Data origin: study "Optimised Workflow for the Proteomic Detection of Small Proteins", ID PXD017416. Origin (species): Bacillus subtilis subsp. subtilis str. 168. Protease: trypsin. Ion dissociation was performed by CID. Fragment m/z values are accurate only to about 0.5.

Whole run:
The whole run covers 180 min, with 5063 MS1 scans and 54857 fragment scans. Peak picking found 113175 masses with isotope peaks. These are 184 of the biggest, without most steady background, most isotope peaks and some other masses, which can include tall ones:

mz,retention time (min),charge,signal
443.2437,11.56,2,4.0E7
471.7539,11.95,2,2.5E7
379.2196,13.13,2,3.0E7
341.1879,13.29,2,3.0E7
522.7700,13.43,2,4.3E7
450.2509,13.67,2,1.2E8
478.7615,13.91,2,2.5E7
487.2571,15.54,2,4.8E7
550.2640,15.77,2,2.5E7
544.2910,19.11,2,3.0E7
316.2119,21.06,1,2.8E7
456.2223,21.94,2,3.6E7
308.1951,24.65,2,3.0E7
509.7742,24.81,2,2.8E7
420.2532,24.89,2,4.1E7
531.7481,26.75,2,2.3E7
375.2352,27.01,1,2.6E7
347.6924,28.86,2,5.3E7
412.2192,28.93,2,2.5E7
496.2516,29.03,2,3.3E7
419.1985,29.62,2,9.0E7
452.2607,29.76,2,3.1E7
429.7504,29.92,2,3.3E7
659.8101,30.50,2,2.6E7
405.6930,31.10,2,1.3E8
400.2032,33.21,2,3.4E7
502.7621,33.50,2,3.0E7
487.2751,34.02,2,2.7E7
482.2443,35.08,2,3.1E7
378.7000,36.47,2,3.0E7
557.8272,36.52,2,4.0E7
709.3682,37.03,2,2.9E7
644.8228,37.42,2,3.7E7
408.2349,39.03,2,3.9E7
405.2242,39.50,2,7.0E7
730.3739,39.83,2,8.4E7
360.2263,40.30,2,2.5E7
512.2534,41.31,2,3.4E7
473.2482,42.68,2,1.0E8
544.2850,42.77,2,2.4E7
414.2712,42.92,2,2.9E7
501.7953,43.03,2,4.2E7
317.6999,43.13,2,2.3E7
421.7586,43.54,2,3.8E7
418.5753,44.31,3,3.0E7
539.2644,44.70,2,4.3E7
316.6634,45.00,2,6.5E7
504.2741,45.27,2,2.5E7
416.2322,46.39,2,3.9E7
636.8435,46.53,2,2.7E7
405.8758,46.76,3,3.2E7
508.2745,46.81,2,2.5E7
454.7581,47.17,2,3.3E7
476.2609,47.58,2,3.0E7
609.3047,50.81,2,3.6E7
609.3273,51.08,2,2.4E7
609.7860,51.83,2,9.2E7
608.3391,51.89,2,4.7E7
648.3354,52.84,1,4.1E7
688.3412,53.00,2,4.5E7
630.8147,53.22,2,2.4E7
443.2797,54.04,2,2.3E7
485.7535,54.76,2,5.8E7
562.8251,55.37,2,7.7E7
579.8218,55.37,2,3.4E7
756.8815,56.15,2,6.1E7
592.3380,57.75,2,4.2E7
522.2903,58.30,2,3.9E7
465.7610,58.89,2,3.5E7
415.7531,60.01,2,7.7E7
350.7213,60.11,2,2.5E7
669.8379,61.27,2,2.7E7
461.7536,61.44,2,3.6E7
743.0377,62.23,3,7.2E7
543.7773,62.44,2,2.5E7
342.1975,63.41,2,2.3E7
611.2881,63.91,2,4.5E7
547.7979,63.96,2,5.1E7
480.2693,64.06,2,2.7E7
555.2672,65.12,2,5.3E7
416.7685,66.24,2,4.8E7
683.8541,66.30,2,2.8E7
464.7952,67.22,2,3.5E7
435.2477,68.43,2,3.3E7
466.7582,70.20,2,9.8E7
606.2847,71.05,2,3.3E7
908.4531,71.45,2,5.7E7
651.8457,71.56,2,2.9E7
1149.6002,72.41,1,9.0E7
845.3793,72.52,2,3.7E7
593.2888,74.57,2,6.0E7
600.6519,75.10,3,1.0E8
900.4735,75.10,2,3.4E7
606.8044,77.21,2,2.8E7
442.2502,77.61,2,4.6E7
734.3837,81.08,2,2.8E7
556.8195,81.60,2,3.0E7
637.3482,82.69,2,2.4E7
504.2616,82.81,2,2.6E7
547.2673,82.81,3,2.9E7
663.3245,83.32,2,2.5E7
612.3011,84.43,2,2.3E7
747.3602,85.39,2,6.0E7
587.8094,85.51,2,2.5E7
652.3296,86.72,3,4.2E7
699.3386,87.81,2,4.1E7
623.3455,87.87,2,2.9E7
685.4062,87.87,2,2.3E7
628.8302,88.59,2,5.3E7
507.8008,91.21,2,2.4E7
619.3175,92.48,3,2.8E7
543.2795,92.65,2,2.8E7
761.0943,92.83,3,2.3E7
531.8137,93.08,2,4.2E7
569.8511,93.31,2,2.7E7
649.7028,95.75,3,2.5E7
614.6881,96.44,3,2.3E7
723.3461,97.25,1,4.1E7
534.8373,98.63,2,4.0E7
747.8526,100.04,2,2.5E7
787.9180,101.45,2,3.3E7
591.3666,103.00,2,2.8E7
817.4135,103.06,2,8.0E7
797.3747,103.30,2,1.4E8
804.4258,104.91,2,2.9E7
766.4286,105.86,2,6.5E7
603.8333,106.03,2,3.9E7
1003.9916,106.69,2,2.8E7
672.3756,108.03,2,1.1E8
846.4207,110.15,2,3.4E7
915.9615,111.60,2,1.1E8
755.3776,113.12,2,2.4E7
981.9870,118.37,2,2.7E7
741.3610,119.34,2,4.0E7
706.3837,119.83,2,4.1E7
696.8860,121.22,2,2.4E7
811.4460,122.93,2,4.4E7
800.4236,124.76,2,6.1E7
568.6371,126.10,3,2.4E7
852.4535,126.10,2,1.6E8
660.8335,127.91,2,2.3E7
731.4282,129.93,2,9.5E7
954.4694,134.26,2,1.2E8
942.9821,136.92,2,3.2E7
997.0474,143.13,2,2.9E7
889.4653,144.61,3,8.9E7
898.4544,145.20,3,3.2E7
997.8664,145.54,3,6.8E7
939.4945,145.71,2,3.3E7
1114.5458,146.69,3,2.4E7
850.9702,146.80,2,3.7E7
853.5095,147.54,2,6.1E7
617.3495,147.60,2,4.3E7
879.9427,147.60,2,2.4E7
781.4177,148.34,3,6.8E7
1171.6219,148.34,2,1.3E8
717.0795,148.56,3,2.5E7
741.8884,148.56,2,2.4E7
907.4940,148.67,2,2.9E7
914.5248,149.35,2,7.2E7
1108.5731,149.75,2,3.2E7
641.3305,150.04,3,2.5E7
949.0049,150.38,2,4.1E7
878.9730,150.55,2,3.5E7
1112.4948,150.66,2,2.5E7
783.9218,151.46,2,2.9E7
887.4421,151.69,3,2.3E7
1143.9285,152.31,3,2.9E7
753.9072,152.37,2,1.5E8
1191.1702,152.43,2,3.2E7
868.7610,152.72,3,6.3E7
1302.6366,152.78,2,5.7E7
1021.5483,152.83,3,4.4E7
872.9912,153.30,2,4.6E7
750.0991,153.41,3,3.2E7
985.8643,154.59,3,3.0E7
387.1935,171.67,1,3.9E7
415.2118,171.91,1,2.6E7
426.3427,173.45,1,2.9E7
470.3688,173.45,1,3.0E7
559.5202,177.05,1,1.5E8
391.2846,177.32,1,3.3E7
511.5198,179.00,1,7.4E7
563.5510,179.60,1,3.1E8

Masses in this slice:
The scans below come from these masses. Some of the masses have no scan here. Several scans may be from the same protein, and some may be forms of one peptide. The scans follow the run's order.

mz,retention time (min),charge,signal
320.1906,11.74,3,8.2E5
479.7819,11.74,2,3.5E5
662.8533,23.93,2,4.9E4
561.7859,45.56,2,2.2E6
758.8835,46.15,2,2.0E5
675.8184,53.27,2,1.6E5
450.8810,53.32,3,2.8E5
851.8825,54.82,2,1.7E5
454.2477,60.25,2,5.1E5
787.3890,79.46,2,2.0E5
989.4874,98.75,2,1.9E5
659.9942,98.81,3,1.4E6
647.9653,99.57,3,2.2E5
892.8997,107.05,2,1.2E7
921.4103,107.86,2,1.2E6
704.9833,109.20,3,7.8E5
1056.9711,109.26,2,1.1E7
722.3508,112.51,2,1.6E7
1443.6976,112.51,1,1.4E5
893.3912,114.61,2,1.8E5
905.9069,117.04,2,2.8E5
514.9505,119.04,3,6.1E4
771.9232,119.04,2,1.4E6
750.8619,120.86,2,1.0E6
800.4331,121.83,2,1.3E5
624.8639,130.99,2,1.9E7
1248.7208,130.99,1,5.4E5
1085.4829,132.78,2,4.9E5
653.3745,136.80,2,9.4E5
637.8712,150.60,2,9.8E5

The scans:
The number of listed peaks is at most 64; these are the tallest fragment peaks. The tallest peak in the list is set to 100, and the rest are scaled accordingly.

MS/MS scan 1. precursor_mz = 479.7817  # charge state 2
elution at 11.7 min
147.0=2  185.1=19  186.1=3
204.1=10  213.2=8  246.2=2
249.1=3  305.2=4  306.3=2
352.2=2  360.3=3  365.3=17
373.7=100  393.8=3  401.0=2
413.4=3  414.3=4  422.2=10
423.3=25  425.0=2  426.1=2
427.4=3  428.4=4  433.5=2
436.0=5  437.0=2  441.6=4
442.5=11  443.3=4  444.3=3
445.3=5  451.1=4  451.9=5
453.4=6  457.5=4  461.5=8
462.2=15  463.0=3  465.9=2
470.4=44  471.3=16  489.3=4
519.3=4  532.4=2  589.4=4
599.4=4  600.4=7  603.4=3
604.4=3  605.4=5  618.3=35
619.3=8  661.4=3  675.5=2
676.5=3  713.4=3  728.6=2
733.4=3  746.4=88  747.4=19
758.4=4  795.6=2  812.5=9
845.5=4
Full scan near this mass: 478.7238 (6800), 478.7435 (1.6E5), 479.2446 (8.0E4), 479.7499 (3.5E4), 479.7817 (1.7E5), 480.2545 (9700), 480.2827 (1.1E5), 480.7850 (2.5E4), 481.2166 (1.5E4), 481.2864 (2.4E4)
Annotated peaks:
147.0 y1
246.2 y2
360.3 y3
489.3 y4
618.3 y5
746.4 y6
373.7 y6 2+
845.5 y7
423.3 y7 2+
213.2 b2
599.4 b5
713.4 b6
812.5 b7
600.4 y5-H2O
185.1 a2
619.3 y5 13C
747.4 y6 13C
Top hit: LVKEENVK
Reliability: secure, 99%
Next best: none

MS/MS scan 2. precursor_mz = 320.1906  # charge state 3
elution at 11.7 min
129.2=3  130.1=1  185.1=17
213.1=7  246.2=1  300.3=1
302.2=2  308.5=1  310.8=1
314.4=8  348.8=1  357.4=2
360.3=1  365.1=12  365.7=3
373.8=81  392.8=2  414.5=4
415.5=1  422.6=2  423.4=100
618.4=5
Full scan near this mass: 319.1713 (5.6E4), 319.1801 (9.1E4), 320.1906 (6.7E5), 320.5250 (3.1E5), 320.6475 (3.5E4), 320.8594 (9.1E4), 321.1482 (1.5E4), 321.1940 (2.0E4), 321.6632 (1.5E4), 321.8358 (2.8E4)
Same neutral mass as scan 1, in a different charge state and at about the same time. Shared peaks include scan 1's b2, y5, y6 2+ and y7 2+.
Annotated peaks:
618.4 y5
373.8 y6 2+
423.4 y7 2+
213.1 b2
129.2 y1-H2O
414.5 y7-H2O 2+
185.1 a2
365.1 y6-H2O 2+ or y6-NH3 2+
314.4 prec-H2O 3+
Top hit: LVKEENVK
Reliability: secure, 99%
Next best: none

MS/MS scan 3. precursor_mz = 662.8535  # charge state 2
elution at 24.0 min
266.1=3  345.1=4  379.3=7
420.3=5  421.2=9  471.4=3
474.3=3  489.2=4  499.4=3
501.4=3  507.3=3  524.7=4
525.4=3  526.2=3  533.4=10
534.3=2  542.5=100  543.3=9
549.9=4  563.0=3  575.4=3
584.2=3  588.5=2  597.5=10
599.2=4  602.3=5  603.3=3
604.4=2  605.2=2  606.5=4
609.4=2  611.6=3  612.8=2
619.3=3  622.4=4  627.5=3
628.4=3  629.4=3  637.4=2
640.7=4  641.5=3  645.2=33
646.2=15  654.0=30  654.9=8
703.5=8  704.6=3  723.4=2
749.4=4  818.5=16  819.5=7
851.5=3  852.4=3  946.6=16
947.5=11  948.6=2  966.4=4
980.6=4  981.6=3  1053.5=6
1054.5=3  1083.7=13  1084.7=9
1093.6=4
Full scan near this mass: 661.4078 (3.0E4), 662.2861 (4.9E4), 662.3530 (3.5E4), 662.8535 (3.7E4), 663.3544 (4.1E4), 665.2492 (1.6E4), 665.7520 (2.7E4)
Annotated peaks:
501.4 y5
602.3 y6
703.5 y7
818.5 y8
946.6 y9
1083.7 y10
542.5 y10 2+
379.3 b3
507.3 b4
622.4 b5
723.4 b6
980.6 b9
1093.6 b10
533.4 y10-H2O 2+
597.5 y11-H2O 2+
489.2 b4-H2O
654.0 prec-H2O 2+
704.6 y7 13C
819.5 y8 13C
947.5 y9 13C
1084.7 y10 13C
Top hit: IQHQDTTGVIGR
Reliability: secure, 99%
Next best: none

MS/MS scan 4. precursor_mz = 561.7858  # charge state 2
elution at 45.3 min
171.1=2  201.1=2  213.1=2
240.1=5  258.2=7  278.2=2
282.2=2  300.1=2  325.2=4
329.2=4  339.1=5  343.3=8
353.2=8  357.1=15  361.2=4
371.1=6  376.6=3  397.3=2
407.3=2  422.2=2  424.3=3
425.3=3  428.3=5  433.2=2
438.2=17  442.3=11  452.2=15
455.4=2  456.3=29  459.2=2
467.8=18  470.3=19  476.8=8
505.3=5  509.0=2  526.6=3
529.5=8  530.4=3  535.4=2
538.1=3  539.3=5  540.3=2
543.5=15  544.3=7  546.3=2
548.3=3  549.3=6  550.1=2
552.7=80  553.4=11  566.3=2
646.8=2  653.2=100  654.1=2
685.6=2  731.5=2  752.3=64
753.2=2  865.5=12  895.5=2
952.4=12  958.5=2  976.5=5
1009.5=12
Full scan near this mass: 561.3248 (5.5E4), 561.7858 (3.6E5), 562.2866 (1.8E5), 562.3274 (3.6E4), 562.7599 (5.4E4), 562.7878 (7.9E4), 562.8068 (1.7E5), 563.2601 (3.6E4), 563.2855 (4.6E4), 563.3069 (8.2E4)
Annotated peaks:
278.2 y2
438.2 y3
653.2 y5
752.3 y6
865.5 y7
433.2 y7 2+
952.4 y8
476.8 y8 2+
1009.5 y9
505.3 y9 2+
171.1 b2
258.2 b3
371.1 b4
470.3 b5
976.5 b9
548.3 y4-H2O
549.3 y4-NH3
467.8 y8-H2O 2+
240.1 b3-H2O
353.2 b4-H2O
452.2 b5-H2O
539.3 b6-H2O
958.5 b9-H2O
343.3 a4
442.3 a5
552.7 prec-H2O 2+
540.3 b6-H2O 13C
550.1 y4-NH3 13C
654.1 y5 13C
753.2 y6 13C
Top hit: IGSLVSQC[Carbamidomethyl]MK
Reliability: secure, 99%
Next best: none

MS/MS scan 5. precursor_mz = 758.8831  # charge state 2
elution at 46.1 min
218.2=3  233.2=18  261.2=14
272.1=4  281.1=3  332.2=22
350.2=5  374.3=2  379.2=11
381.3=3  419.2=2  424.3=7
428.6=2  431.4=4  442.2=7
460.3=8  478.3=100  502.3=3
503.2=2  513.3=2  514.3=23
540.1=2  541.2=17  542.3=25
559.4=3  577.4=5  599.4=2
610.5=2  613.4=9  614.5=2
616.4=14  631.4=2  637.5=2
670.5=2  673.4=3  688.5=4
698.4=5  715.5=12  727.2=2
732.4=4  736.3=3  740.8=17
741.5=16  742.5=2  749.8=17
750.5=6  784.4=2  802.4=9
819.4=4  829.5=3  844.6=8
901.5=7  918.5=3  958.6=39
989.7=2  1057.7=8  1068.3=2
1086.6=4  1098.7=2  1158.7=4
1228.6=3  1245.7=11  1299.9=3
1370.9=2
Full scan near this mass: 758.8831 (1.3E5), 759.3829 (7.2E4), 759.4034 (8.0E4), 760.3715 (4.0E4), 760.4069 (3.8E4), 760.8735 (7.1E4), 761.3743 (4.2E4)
Annotated peaks:
218.2 y2
374.3 y4
431.4 y5
502.3 y6
616.4 y7
715.5 y8
844.6 y9
958.6 y10
1057.7 y11
1158.7 y12
1245.7 y13
272.1 b2
460.3 b4
559.4 b5
673.4 b6
802.4 b7
901.5 b8
1086.6 b10
599.4 y7-NH3
698.4 y8-NH3
1228.6 y13-NH3
442.2 b4-H2O
541.2 b5-H2O
542.3 b5-NH3
784.4 b7-H2O
749.8 prec-H2O 2+
Top hit: [Carbamidomethyl]-VDSTVNEVNAGGVAK
Reliability: favoured, 65%
Next best: none

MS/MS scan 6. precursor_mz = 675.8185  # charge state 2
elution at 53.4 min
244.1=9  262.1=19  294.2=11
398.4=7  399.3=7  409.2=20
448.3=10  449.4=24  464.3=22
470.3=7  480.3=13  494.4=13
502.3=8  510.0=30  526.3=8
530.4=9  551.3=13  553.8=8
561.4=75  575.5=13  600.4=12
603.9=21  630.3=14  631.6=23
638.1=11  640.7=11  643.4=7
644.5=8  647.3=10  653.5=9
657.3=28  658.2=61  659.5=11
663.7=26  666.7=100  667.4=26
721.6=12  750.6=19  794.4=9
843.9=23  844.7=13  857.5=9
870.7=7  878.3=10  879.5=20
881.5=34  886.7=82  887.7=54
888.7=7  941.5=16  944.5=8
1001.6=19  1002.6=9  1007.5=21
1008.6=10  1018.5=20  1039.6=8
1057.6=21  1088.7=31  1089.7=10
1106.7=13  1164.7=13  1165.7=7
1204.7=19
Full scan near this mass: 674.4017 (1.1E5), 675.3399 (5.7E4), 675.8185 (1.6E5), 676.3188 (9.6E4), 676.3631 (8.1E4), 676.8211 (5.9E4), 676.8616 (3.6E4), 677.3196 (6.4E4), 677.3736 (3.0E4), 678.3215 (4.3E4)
Annotated peaks:
294.2 y2
494.4 y4
721.6 y6
881.5 y7
1018.5 y8
510.0 y8 2+
575.5 y9 2+
603.9 y10 2+
470.3 b5
630.3 b6
857.5 b8
944.5 b9
1057.6 b10
1204.7 b11
1001.6 y8-NH3
1039.6 b10-H2O
666.7 prec-H2O 2+
1002.6 y8-NH3 13C
Top hit: GSGMHC[Carbamidomethyl]NLSLFK
Reliability: secure, 99%
Next best: none

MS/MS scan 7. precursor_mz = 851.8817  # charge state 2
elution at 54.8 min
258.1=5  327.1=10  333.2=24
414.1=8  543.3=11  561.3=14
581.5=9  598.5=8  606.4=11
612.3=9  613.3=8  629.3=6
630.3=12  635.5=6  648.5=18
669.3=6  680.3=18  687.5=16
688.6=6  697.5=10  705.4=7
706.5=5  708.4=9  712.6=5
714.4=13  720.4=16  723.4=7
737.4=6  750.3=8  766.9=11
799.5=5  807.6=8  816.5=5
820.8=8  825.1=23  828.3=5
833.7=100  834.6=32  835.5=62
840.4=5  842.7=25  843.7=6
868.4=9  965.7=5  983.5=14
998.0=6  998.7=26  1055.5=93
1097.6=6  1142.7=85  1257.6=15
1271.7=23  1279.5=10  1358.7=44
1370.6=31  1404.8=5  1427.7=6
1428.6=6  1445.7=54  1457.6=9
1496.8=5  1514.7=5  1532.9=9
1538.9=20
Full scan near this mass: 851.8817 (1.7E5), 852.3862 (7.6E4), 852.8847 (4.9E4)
Annotated peaks:
333.2 y3
606.4 y5
720.4 y6
835.5 y7
998.7 y8
1055.5 y9
1142.7 y10
1271.7 y11
1358.7 y12
1445.7 y13
723.4 y13 2+
1532.9 y14
766.9 y14 2+
258.1 b2
561.3 b5
648.5 b6
705.4 b7
868.4 b8
983.5 b9
1097.6 b10
1257.6 b11
1370.6 b12
1457.6 b13
1427.7 y13-H2O
1428.6 y13-NH3
714.4 y13-H2O 2+
1514.7 y14-H2O
327.1 b3-H2O
543.3 b5-H2O
630.3 b6-H2O
840.4 a8
Top hit: [Carbamidomethyl]-ISSSESGYDNC[Carbamidomethyl]ISVK
Reliability: probable, 85%
Next best: none

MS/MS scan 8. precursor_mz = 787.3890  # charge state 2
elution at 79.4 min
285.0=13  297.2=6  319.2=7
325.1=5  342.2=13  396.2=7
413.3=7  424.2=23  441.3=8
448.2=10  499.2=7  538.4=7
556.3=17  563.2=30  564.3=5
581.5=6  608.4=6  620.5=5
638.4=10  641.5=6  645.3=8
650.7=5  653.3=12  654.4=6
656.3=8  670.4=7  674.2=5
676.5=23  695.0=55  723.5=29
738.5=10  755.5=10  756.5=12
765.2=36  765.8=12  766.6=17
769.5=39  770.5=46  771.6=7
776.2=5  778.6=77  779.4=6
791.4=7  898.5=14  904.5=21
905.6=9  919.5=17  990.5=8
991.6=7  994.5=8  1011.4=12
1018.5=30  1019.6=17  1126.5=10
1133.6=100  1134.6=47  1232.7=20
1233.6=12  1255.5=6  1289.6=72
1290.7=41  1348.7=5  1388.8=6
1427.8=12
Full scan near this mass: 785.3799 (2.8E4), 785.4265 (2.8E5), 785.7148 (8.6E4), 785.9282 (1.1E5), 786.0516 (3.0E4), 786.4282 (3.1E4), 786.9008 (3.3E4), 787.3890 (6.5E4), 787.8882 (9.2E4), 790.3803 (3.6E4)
Annotated peaks:
319.2 y3
448.2 y4
563.2 y5
676.5 y6
791.4 y7
396.2 y7 2+
904.5 y8
1018.5 y9
1133.6 y10
1232.7 y11
1289.6 y12
645.3 y12 2+
1388.8 y13
695.0 y13 2+
723.5 y14 2+
285.0 b3
342.2 b4
441.3 b5
556.3 b6
670.4 b7
898.5 b9
1011.4 b10
1126.5 b11
1255.5 b12
1427.8 b14
538.4 b6-H2O
653.3 b7-NH3
994.5 b10-NH3
413.3 a5
755.5 a8
778.6 prec-H2O 2+
564.3 y5 13C
654.4 b7-NH3 13C
905.6 y8 13C
1019.6 y9 13C
1134.6 y10 13C
1233.6 y11 13C
1290.7 y12 13C
Top hit: [Carbamidomethyl]-AGVGVDNIDIDEATK
Reliability: favoured, 80%
Next best: none

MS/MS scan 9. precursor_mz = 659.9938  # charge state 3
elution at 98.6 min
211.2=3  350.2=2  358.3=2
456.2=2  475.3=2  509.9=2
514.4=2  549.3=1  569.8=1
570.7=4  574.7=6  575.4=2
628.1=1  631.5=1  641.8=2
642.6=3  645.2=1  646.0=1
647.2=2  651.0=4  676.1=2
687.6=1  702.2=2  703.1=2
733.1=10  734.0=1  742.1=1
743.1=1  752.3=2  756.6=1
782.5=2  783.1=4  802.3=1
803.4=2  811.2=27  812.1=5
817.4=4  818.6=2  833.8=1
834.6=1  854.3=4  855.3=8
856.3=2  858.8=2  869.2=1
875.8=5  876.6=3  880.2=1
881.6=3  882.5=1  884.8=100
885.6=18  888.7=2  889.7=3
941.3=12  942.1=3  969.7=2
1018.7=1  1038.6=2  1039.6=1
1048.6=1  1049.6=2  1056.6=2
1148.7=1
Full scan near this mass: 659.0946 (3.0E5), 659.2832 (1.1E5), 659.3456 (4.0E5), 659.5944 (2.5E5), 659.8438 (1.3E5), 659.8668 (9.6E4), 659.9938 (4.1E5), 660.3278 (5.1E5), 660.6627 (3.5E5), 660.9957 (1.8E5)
Annotated peaks:
881.6 y7
509.9 y8 2+
676.1 y12 2+
733.1 y13 2+
782.5 y14 2+
811.2 y15 2+
884.8 y16 2+
941.3 y17 2+
211.2 b2
882.5 y7 13C
Top hit: PLFGVNGSGMHC[Carbamidomethyl]NLSLFK
Reliability: secure, 99%
Next best: none

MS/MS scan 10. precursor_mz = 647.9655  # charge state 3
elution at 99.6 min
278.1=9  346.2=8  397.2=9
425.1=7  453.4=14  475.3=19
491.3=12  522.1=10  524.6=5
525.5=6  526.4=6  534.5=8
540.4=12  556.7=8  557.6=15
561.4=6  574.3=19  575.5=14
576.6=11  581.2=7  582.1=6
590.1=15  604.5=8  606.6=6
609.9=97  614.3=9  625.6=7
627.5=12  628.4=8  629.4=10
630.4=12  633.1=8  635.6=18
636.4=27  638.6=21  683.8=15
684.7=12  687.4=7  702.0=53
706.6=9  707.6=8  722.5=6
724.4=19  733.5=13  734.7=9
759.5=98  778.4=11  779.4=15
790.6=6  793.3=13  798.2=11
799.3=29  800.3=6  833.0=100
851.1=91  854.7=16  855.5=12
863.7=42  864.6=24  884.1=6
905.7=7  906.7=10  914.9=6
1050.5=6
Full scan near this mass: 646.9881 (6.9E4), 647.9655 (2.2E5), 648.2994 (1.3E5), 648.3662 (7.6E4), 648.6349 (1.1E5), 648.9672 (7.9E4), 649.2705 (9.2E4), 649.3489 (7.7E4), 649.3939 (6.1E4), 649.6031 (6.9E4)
Annotated peaks:
491.3 y3
561.4 y9 2+
609.9 y10 2+
702.0 y12 2+
759.5 y13 2+
833.0 y14 2+
278.1 b3
425.1 b4
540.4 b5
724.4 b7
604.5 b12 2+
397.2 a4 or y6 2+
Top hit: GGYFDLAPTDLGEN[Deamidated]C[Carbamidomethyl]RR
Reliability: probable, 95%
Next best: none

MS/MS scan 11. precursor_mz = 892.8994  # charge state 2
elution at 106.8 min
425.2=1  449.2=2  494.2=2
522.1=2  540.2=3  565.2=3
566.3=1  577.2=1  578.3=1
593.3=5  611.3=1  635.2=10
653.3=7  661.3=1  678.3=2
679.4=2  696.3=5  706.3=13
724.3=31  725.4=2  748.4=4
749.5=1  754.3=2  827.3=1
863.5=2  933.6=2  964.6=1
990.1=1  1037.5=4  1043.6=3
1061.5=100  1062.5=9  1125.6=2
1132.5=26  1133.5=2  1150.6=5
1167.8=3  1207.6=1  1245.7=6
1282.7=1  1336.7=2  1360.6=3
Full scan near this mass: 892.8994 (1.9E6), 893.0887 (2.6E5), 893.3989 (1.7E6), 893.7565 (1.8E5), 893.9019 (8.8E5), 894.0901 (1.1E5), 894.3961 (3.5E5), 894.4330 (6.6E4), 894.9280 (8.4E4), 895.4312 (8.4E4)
Annotated peaks:
635.2 y5
748.4 y6
863.5 y7
1061.5 y9
1132.5 y10
1245.7 y11
1360.6 y12
540.2 b5
653.3 b6
724.3 b7
1037.5 b10
1150.6 b11
1207.6 b12
1043.6 y9-H2O
706.3 b7-H2O
696.3 a7
725.4 b7 13C
749.5 y6 13C
1062.5 y9 13C
1133.5 y10 13C
Top hit: GGYFDLAPTDLGENC[Carbamidomethyl]R
Reliability: secure, 99%
Next best: none

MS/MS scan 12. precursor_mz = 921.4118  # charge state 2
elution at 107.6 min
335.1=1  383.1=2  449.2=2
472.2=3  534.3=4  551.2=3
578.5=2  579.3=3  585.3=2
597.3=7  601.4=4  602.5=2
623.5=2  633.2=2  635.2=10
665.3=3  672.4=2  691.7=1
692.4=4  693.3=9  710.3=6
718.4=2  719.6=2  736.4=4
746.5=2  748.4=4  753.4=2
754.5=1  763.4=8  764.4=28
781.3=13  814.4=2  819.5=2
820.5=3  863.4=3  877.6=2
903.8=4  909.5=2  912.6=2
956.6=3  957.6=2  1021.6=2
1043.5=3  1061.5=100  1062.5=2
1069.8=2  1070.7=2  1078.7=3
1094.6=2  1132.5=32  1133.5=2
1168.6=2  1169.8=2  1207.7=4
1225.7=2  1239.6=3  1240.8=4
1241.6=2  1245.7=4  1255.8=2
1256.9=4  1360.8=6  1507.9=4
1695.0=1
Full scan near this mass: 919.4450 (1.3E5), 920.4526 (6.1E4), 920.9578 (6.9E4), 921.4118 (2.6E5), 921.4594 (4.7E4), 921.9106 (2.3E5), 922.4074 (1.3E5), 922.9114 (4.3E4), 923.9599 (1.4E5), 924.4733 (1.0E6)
Annotated peaks:
449.2 y3
635.2 y5
748.4 y6
863.4 y7
1061.5 y9
1132.5 y10
1245.7 y11
623.5 y11 2+
1360.8 y12
597.3 b5
710.3 b6
781.3 b7
1094.6 b10
1207.7 b11
1043.5 y9-H2O
579.3 b5-H2O
692.4 b6-H2O
693.3 b6-NH3
763.4 b7-H2O
764.4 b7-NH3
1062.5 y9 13C
1133.5 y10 13C
Top hit: [Carbamidomethyl]-GGYFDLAPTDLGENC[Carbamidomethyl]R
Reliability: uncertain, 50%
Next best: none

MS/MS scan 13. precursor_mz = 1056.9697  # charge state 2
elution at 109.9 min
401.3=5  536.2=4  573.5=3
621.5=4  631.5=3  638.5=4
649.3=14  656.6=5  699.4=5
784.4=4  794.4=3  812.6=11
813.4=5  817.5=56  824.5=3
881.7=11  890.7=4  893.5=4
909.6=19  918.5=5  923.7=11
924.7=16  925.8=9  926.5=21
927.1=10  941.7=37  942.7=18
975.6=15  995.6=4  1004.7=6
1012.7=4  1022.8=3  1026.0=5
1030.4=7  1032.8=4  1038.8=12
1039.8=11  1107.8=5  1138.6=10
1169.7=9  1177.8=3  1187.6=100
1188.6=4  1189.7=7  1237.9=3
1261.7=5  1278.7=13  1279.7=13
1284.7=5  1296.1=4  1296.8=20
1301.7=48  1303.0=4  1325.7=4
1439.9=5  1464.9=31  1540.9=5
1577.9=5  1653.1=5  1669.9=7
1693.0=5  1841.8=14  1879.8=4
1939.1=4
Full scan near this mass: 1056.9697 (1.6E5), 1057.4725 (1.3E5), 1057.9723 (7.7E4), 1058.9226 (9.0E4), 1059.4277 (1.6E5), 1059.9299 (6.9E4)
Annotated peaks:
573.5 y5
817.5 y7
918.5 y8
975.6 y9
1187.6 y11
1301.7 y12
1464.9 y13
1577.9 y14
1693.0 y15
927.1 y16 2+
536.2 b4
649.3 b5
812.6 b6
926.5 b7
1138.6 b9
1296.8 b11
1540.9 b13
1669.9 b14
1841.8 b16
1939.1 b17
1169.7 y11-H2O
1284.7 y12-NH3
631.5 b5-H2O
794.4 b6-H2O
909.6 b7-NH3
1278.7 b11-H2O
1279.7 b11-NH3
621.5 a5
995.6 a8
813.4 b6 13C
1188.6 y11 13C
Top hit: FIC[Carbamidomethyl]DIYNPDGTPFEGDPR
Reliability: secure, 99%
Next best: none

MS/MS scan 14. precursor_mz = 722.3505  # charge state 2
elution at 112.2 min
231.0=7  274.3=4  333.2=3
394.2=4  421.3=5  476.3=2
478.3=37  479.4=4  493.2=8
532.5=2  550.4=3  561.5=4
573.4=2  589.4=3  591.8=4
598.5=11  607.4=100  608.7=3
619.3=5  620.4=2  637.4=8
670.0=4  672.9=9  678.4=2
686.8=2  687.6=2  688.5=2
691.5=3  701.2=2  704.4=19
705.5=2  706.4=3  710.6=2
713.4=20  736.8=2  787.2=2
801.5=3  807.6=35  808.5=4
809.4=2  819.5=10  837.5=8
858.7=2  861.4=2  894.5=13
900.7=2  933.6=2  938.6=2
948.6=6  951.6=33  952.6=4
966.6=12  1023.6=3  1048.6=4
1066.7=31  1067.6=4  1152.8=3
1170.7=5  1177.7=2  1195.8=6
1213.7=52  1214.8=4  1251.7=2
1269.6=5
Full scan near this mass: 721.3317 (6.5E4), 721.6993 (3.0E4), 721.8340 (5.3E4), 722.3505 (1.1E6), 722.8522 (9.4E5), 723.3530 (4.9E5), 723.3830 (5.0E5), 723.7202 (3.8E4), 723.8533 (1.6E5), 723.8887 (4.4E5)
Annotated peaks:
274.3 y2
421.3 y3
478.3 y4
607.4 y5
807.6 y7
894.5 y8
951.6 y9
1066.7 y10
1213.7 y11
672.9 y12 2+
493.2 b4
550.4 b5
637.4 b6
837.5 b8
966.6 b9
1023.6 b10
1170.7 b11
1269.6 b12
589.4 y5-H2O
933.6 y9-H2O
1048.6 y10-H2O
1195.8 y11-H2O
598.5 y11-H2O 2+
619.3 b6-H2O
706.4 b7-H2O
819.5 b8-H2O
948.6 b9-H2O
1251.7 b12-H2O
713.4 prec-H2O 2+
479.4 y4 13C
620.4 b6-H2O 13C
808.5 y7 13C
952.6 y9 13C
1067.6 y10 13C
1214.8 y11 13C
Top hit: VMFDGSSIEGFVR
Reliability: secure, 99%
Next best: none

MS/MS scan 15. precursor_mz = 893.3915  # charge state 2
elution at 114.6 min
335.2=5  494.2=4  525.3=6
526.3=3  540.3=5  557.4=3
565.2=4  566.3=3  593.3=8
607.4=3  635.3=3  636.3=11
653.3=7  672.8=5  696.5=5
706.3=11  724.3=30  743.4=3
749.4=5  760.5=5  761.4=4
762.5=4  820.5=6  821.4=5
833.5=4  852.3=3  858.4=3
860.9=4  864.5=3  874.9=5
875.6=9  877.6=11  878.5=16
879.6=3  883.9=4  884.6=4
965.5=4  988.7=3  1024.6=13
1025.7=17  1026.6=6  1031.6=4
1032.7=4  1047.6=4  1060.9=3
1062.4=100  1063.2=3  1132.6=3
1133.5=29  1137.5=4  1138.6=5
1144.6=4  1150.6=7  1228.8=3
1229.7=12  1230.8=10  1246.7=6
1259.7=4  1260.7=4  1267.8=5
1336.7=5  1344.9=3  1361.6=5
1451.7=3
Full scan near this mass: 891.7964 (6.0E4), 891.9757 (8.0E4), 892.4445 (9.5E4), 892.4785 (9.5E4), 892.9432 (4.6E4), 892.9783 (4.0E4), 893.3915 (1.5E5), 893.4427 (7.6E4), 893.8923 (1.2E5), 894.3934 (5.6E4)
Compared with scan 11, this peptide measures about 0.98 Da heavier. Shared peaks include scan 11's b5, b6, b7 and b11.
Annotated peaks:
335.2 y2
636.3 y5
749.4 y6
864.5 y7
965.5 y8
1062.4 y9
1133.5 y10
1246.7 y11
1361.6 y12
540.3 b5
653.3 b6
724.3 b7
821.4 b8
1150.6 b11
1336.7 b13
1451.7 b14
635.3 b6-H2O
706.3 b7-H2O
1132.6 b11-H2O
696.5 a7
884.6 prec-H2O 2+
Top hit: GGYFDLAPTDLGEN[Deamidated]C[Carbamidomethyl]R
Reliability: secure, 99%
Next best: none

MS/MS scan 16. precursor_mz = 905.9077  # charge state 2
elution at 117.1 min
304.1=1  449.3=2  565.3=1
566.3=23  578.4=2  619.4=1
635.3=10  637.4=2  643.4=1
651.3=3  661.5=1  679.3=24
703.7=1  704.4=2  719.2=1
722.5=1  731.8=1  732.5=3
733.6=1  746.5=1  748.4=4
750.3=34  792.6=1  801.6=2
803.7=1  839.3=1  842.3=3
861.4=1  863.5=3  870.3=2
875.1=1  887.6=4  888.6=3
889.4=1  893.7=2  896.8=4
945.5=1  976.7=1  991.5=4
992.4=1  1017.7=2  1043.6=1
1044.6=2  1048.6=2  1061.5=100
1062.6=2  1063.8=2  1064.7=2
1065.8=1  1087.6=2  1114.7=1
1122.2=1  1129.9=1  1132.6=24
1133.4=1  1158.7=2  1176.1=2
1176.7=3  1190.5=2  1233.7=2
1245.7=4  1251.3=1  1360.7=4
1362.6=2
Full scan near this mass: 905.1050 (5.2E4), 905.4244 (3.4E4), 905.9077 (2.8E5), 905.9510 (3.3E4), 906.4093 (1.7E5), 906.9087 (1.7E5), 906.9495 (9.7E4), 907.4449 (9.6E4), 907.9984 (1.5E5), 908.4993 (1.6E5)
Against scan 11, the neutral mass is about 26.02 Da heavier. The peaks in common include that scan's y5, y6, y7, y9, y10, y11 and y12. Shifted by that mass: scan 11's b5 to 566.3, b6 to 679.3, b7 to 750.3, b11 to 1176.7, b12 to 1233.7.
Annotated peaks:
449.3 y3
635.3 y5
748.4 y6
863.5 y7
1061.5 y9
1132.6 y10
1245.7 y11
1360.7 y12
566.3 b5
679.3 b6
750.3 b7
1176.7 b11
1233.7 b12
1362.6 b13
732.5 b7-H2O
651.3 a6
733.6 b7-H2O 13C
1062.6 y9 13C
1133.4 y10 13C
Top hit: [Delta:H(2)C(2)]-GGYFDLAPTDLGENC[Carbamidomethyl]R
Reliability: probable, 85%
Next best: none

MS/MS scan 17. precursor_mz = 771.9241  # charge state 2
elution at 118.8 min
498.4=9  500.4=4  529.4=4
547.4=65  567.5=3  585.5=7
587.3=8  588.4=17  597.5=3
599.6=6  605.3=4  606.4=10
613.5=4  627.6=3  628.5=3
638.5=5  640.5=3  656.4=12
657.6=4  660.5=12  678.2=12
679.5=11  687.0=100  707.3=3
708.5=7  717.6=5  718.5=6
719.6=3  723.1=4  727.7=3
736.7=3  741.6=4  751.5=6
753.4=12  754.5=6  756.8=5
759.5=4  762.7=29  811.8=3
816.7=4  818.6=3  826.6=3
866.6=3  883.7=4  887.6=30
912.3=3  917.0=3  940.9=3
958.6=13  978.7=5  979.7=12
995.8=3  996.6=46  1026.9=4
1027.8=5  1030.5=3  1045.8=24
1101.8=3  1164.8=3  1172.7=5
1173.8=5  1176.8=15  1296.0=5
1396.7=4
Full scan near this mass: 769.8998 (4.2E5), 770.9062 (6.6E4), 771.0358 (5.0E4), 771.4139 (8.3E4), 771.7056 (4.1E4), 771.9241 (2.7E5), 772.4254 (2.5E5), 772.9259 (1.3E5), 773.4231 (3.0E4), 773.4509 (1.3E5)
Annotated peaks:
547.4 y5
660.5 y6
887.6 y8
958.6 y9
1045.8 y10
1176.8 y11
687.0 y13 2+
498.4 b5
585.5 b6
656.4 b7
883.7 b9
996.6 b10
1164.8 b12
529.4 y5-H2O
678.2 y13-H2O 2+
567.5 b6-H2O
751.5 b8-H2O
866.6 b9-NH3
978.7 b10-H2O
979.7 b10-NH3
657.6 b7 13C
Top hit: GLPVMSAINLPAMTK
Reliability: secure, 99%
Next best: none

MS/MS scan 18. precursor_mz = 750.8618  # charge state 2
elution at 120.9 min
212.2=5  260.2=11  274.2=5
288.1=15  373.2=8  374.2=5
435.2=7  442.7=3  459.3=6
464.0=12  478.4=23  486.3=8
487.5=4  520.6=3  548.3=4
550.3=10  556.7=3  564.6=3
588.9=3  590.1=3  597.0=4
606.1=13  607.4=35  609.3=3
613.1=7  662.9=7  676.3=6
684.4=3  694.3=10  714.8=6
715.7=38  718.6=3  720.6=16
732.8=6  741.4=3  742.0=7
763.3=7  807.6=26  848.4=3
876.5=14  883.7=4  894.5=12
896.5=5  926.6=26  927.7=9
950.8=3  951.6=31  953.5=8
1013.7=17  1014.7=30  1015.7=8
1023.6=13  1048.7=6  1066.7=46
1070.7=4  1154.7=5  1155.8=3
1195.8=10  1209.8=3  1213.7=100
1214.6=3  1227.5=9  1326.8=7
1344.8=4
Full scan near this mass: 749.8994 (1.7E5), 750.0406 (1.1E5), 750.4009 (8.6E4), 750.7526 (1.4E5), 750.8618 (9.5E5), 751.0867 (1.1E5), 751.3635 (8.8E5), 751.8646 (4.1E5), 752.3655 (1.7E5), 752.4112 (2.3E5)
Against scan 14, this peptide measures about 57.02 Da heavier. Recurring here: that scan's y2, y4, y7, y9, y10 and y11. Moved by the same mass: scan 14's b4 to 550.3, b6 to 694.3, b9 to 1023.6, b11 to 1227.5.
Annotated peaks:
274.2 y2
478.4 y4
720.6 y6
807.6 y7
951.6 y9
1066.7 y10
1213.7 y11
1344.8 y12
288.1 b2
435.2 b3
550.3 b4
694.3 b6
1023.6 b9
1227.5 b11
1048.7 y10-H2O
1195.8 y11-H2O
876.5 b8-H2O
1209.8 b11-H2O
260.2 a2
607.4 b5 or y5
894.5 y8 or b8
742.0 prec-H2O 2+
1214.6 y11 13C
Top hit: [Carbamidomethyl]-VMFDGSSIEGFVR
Reliability: probable, 85%
Next best: none

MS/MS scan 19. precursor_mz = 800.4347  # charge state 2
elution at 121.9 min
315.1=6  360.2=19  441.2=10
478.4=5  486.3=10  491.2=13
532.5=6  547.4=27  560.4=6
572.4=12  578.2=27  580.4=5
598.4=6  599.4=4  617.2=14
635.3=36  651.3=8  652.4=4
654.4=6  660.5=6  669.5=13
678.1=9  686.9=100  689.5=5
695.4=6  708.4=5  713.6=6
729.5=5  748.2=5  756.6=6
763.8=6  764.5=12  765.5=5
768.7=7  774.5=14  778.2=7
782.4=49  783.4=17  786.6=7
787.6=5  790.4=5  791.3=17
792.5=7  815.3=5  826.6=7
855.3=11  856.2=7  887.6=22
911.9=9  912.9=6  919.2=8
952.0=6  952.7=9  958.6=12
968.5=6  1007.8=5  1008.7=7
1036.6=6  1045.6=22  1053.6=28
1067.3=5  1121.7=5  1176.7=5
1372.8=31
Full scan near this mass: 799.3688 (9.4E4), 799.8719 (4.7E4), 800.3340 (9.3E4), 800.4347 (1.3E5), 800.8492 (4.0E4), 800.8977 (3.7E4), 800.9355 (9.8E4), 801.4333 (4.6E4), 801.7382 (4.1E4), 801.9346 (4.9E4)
Relative to scan 17, the neutral mass is about 57.02 Da heavier. The peaks in common include that scan's y5, y6, y8, y9, y10, y11 and y13 2+. Moved by the same mass: scan 17's b7 to 713.6, b10 to 1053.6.
Annotated peaks:
547.4 y5
660.5 y6
774.5 y7
887.6 y8
958.6 y9
1045.6 y10
1176.7 y11
1372.8 y13
686.9 y13 2+
713.6 b7
826.6 b8
1053.6 b10
756.6 y7-H2O
678.1 y13-H2O 2+
695.4 b7-H2O
1036.6 b10-NH3
791.3 prec-H2O 2+
Top hit: [Carbamidomethyl]-GLPVMSAINLPAMTK
Reliability: favoured, 70%
Next best: none

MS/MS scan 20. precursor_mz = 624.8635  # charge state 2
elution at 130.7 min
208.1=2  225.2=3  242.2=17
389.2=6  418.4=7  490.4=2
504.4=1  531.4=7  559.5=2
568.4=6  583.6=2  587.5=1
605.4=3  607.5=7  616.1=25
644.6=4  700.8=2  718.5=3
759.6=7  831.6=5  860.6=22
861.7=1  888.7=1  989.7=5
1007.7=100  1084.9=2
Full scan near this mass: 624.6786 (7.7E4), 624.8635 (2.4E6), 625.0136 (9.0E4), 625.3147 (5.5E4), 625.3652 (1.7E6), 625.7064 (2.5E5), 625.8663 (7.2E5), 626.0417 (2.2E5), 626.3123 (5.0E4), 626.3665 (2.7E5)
Annotated peaks:
418.4 y4
531.4 y5
644.6 y6
759.6 y7
860.6 y8
1007.7 y9
568.4 y10 2+
242.2 b2
389.2 b3
490.4 b4
605.4 b5
718.5 b6
831.6 b7
888.7 b8
559.5 y10-H2O 2+
225.2 b2-NH3
587.5 b5-H2O
616.1 prec-H2O 2+
861.7 y8 13C
Top hit: LQFTDILGTIK
Reliability: secure, 99%
Next best: none

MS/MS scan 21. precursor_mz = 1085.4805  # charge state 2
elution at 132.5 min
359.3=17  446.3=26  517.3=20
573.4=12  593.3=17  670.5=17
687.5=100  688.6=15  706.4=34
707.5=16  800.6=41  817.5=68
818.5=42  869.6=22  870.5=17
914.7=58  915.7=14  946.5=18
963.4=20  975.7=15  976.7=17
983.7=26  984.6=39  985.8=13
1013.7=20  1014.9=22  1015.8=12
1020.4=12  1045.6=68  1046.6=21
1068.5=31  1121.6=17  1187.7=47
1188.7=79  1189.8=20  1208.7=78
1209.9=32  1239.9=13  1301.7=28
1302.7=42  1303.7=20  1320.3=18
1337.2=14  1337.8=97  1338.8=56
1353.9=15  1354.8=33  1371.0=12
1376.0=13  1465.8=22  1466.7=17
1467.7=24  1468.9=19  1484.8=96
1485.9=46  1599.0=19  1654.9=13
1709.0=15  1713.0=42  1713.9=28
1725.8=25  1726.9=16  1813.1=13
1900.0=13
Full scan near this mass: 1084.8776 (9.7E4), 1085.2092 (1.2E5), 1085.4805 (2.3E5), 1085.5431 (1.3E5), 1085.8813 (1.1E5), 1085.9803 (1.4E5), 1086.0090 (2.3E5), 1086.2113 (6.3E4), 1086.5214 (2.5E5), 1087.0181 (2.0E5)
Annotated peaks:
573.4 y5
817.5 y7
975.7 y9
1187.7 y11
1301.7 y12
593.3 b4
706.4 b5
869.6 b6
983.7 b7
707.5 b5 13C
818.5 y7 13C
Top hit: [Carbamidomethyl]-FIC[Carbamidomethyl]DIYNPDGTPFEGDPR
Reliability: uncertain, 40%
Next best: none

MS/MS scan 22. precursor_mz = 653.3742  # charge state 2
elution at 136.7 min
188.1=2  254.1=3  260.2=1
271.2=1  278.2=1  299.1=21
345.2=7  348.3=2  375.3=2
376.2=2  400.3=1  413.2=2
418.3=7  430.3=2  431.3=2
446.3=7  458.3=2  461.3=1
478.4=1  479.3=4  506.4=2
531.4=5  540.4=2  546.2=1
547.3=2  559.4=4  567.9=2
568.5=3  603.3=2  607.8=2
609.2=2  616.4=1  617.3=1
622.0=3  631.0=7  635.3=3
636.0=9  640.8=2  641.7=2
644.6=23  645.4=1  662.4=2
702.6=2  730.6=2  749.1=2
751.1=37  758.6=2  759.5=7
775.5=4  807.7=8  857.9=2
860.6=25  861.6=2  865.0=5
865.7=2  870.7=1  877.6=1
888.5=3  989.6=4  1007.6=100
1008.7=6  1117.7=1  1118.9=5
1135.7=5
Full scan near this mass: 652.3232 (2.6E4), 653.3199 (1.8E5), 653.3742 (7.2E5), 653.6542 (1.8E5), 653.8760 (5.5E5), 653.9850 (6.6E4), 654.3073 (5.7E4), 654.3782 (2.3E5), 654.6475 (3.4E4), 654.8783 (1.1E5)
Relative to scan 20, this peptide measures about 57.02 Da heavier. The peaks in common include that scan's y5, y7, y8, y9 and y10 2+. Shifted by that mass: that scan's b2 to 299.1, b3 to 446.3, b4 to 547.3, b5 to 662.4, b6 to 775.5.
Annotated peaks:
531.4 y5
759.5 y7
860.6 y8
1007.6 y9
1135.7 y10
568.5 y10 2+
299.1 b2
446.3 b3
547.3 b4
662.4 b5
775.5 b6
888.5 b7
989.6 y9-H2O
559.4 y10-H2O 2+
861.6 y8 13C
1008.7 y9 13C
Top hit: [Carbamidomethyl]-LQFTDILGTIK
Reliability: favoured, 80%
Next best: none

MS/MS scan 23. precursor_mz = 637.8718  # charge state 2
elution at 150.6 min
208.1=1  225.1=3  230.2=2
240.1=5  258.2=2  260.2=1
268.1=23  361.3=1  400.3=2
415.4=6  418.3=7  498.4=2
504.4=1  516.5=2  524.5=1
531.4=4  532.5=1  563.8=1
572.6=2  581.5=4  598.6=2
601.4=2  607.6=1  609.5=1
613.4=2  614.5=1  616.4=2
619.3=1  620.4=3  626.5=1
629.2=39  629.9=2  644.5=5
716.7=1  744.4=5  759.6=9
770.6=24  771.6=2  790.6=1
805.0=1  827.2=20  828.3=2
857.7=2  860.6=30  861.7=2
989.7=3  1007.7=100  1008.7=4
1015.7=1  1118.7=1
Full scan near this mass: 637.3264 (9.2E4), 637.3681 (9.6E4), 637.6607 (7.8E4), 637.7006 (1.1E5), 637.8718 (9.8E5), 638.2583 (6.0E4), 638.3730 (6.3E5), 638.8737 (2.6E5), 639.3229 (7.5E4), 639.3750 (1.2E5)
Compared with scan 20, this peptide measures about 26.02 Da heavier. Shared peaks include that scan's y4, y5, y6, y7, y8 and y9. Moved by the same mass: that scan's b2 to 268.1, b3 to 415.4, b4 to 516.5, b6 to 744.4, b7 to 857.7.
Annotated peaks:
260.2 y2
361.3 y3
418.3 y4
531.4 y5
644.5 y6
759.6 y7
860.6 y8
1007.7 y9
268.1 b2
415.4 b3
516.5 b4
744.4 b6
857.7 b7
1015.7 b9
989.7 y9-H2O
613.4 b5-H2O
240.1 a2
629.2 prec-H2O 2+
532.5 y5 13C
861.7 y8 13C
1008.7 y9 13C
Top hit: [Delta:H(2)C(2)]-LQFTDILGTIK
Reliability: favoured, 70%
Next best: none

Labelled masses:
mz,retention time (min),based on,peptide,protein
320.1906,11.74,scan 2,LVKEENVK,glnA
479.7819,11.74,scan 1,LVKEENVK,glnA
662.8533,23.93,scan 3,IQHQDTTGVIGR,serA
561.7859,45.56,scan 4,IGSLVSQC[Carbamidomethyl]MK,serA
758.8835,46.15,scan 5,[Carbamidomethyl]-VDSTVNEVNAGGVAK (uncertain),"serA, if the peptide is right"
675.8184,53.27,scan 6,GSGMHC[Carbamidomethyl]NLSLFK,glnA
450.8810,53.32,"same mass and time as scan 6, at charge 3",GSGMHC[Carbamidomethyl]NLSLFK,glnA
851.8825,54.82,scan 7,[Carbamidomethyl]-ISSSESGYDNC[Carbamidomethyl]ISVK,serA
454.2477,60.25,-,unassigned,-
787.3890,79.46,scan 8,[Carbamidomethyl]-AGVGVDNIDIDEATK (uncertain),"serA, if the peptide is right"
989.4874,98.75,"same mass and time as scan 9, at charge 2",PLFGVNGSGMHC[Carbamidomethyl]NLSLFK,glnA
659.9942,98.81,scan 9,PLFGVNGSGMHC[Carbamidomethyl]NLSLFK,glnA
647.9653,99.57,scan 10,GGYFDLAPTDLGEN[Deamidated]C[Carbamidomethyl]RR,glnA
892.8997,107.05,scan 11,GGYFDLAPTDLGENC[Carbamidomethyl]R,glnA
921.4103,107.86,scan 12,[Carbamidomethyl]-GGYFDLAPTDLGENC[Carbamidomethyl]R (only a guess),"glnA, if the peptide is right"
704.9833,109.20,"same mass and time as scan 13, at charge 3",FIC[Carbamidomethyl]DIYNPDGTPFEGDPR,glnA
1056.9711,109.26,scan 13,FIC[Carbamidomethyl]DIYNPDGTPFEGDPR,glnA
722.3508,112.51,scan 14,VMFDGSSIEGFVR,glnA
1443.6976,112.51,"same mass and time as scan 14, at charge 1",VMFDGSSIEGFVR,glnA
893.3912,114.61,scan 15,GGYFDLAPTDLGEN[Deamidated]C[Carbamidomethyl]R,glnA
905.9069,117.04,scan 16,[Delta:H(2)C(2)]-GGYFDLAPTDLGENC[Carbamidomethyl]R,glnA
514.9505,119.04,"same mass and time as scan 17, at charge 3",GLPVMSAINLPAMTK,serA
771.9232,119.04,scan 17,GLPVMSAINLPAMTK,serA
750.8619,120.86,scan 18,[Carbamidomethyl]-VMFDGSSIEGFVR,glnA
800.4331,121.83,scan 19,[Carbamidomethyl]-GLPVMSAINLPAMTK (uncertain),"serA, if the peptide is right"
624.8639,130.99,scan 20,LQFTDILGTIK,glnA
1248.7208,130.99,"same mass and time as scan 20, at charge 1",LQFTDILGTIK,glnA
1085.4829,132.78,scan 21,[Carbamidomethyl]-FIC[Carbamidomethyl]DIYNPDGTPFEGDPR (only a guess),"glnA, if the peptide is right"
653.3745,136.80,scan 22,[Carbamidomethyl]-LQFTDILGTIK (uncertain),"glnA, if the peptide is right"
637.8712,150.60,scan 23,[Delta:H(2)C(2)]-LQFTDILGTIK (uncertain),"glnA, if the peptide is right"

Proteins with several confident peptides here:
- Scans 1, 2, 6, 9, 10, 11, 13, 14, 15, 16, 18 and 20: 8 peptides of Glutamine synthetase (glnA, P12425). These scans cover residues 12-19, 23-33, 50-62, 92-109, 154-170 and 235-252 of its 444 residues. Scans 12, 21, 22 and 23 may belong here too.
- Scans 3, 4, 7 and 17: 4 peptides of D-3-phosphoglycerate dehydrogenase (serA, P35136). These scans cover residues 302-316, 332-341, 400-414 and 455-466 of its 525 residues. Scans 5, 8 and 19 may belong here too.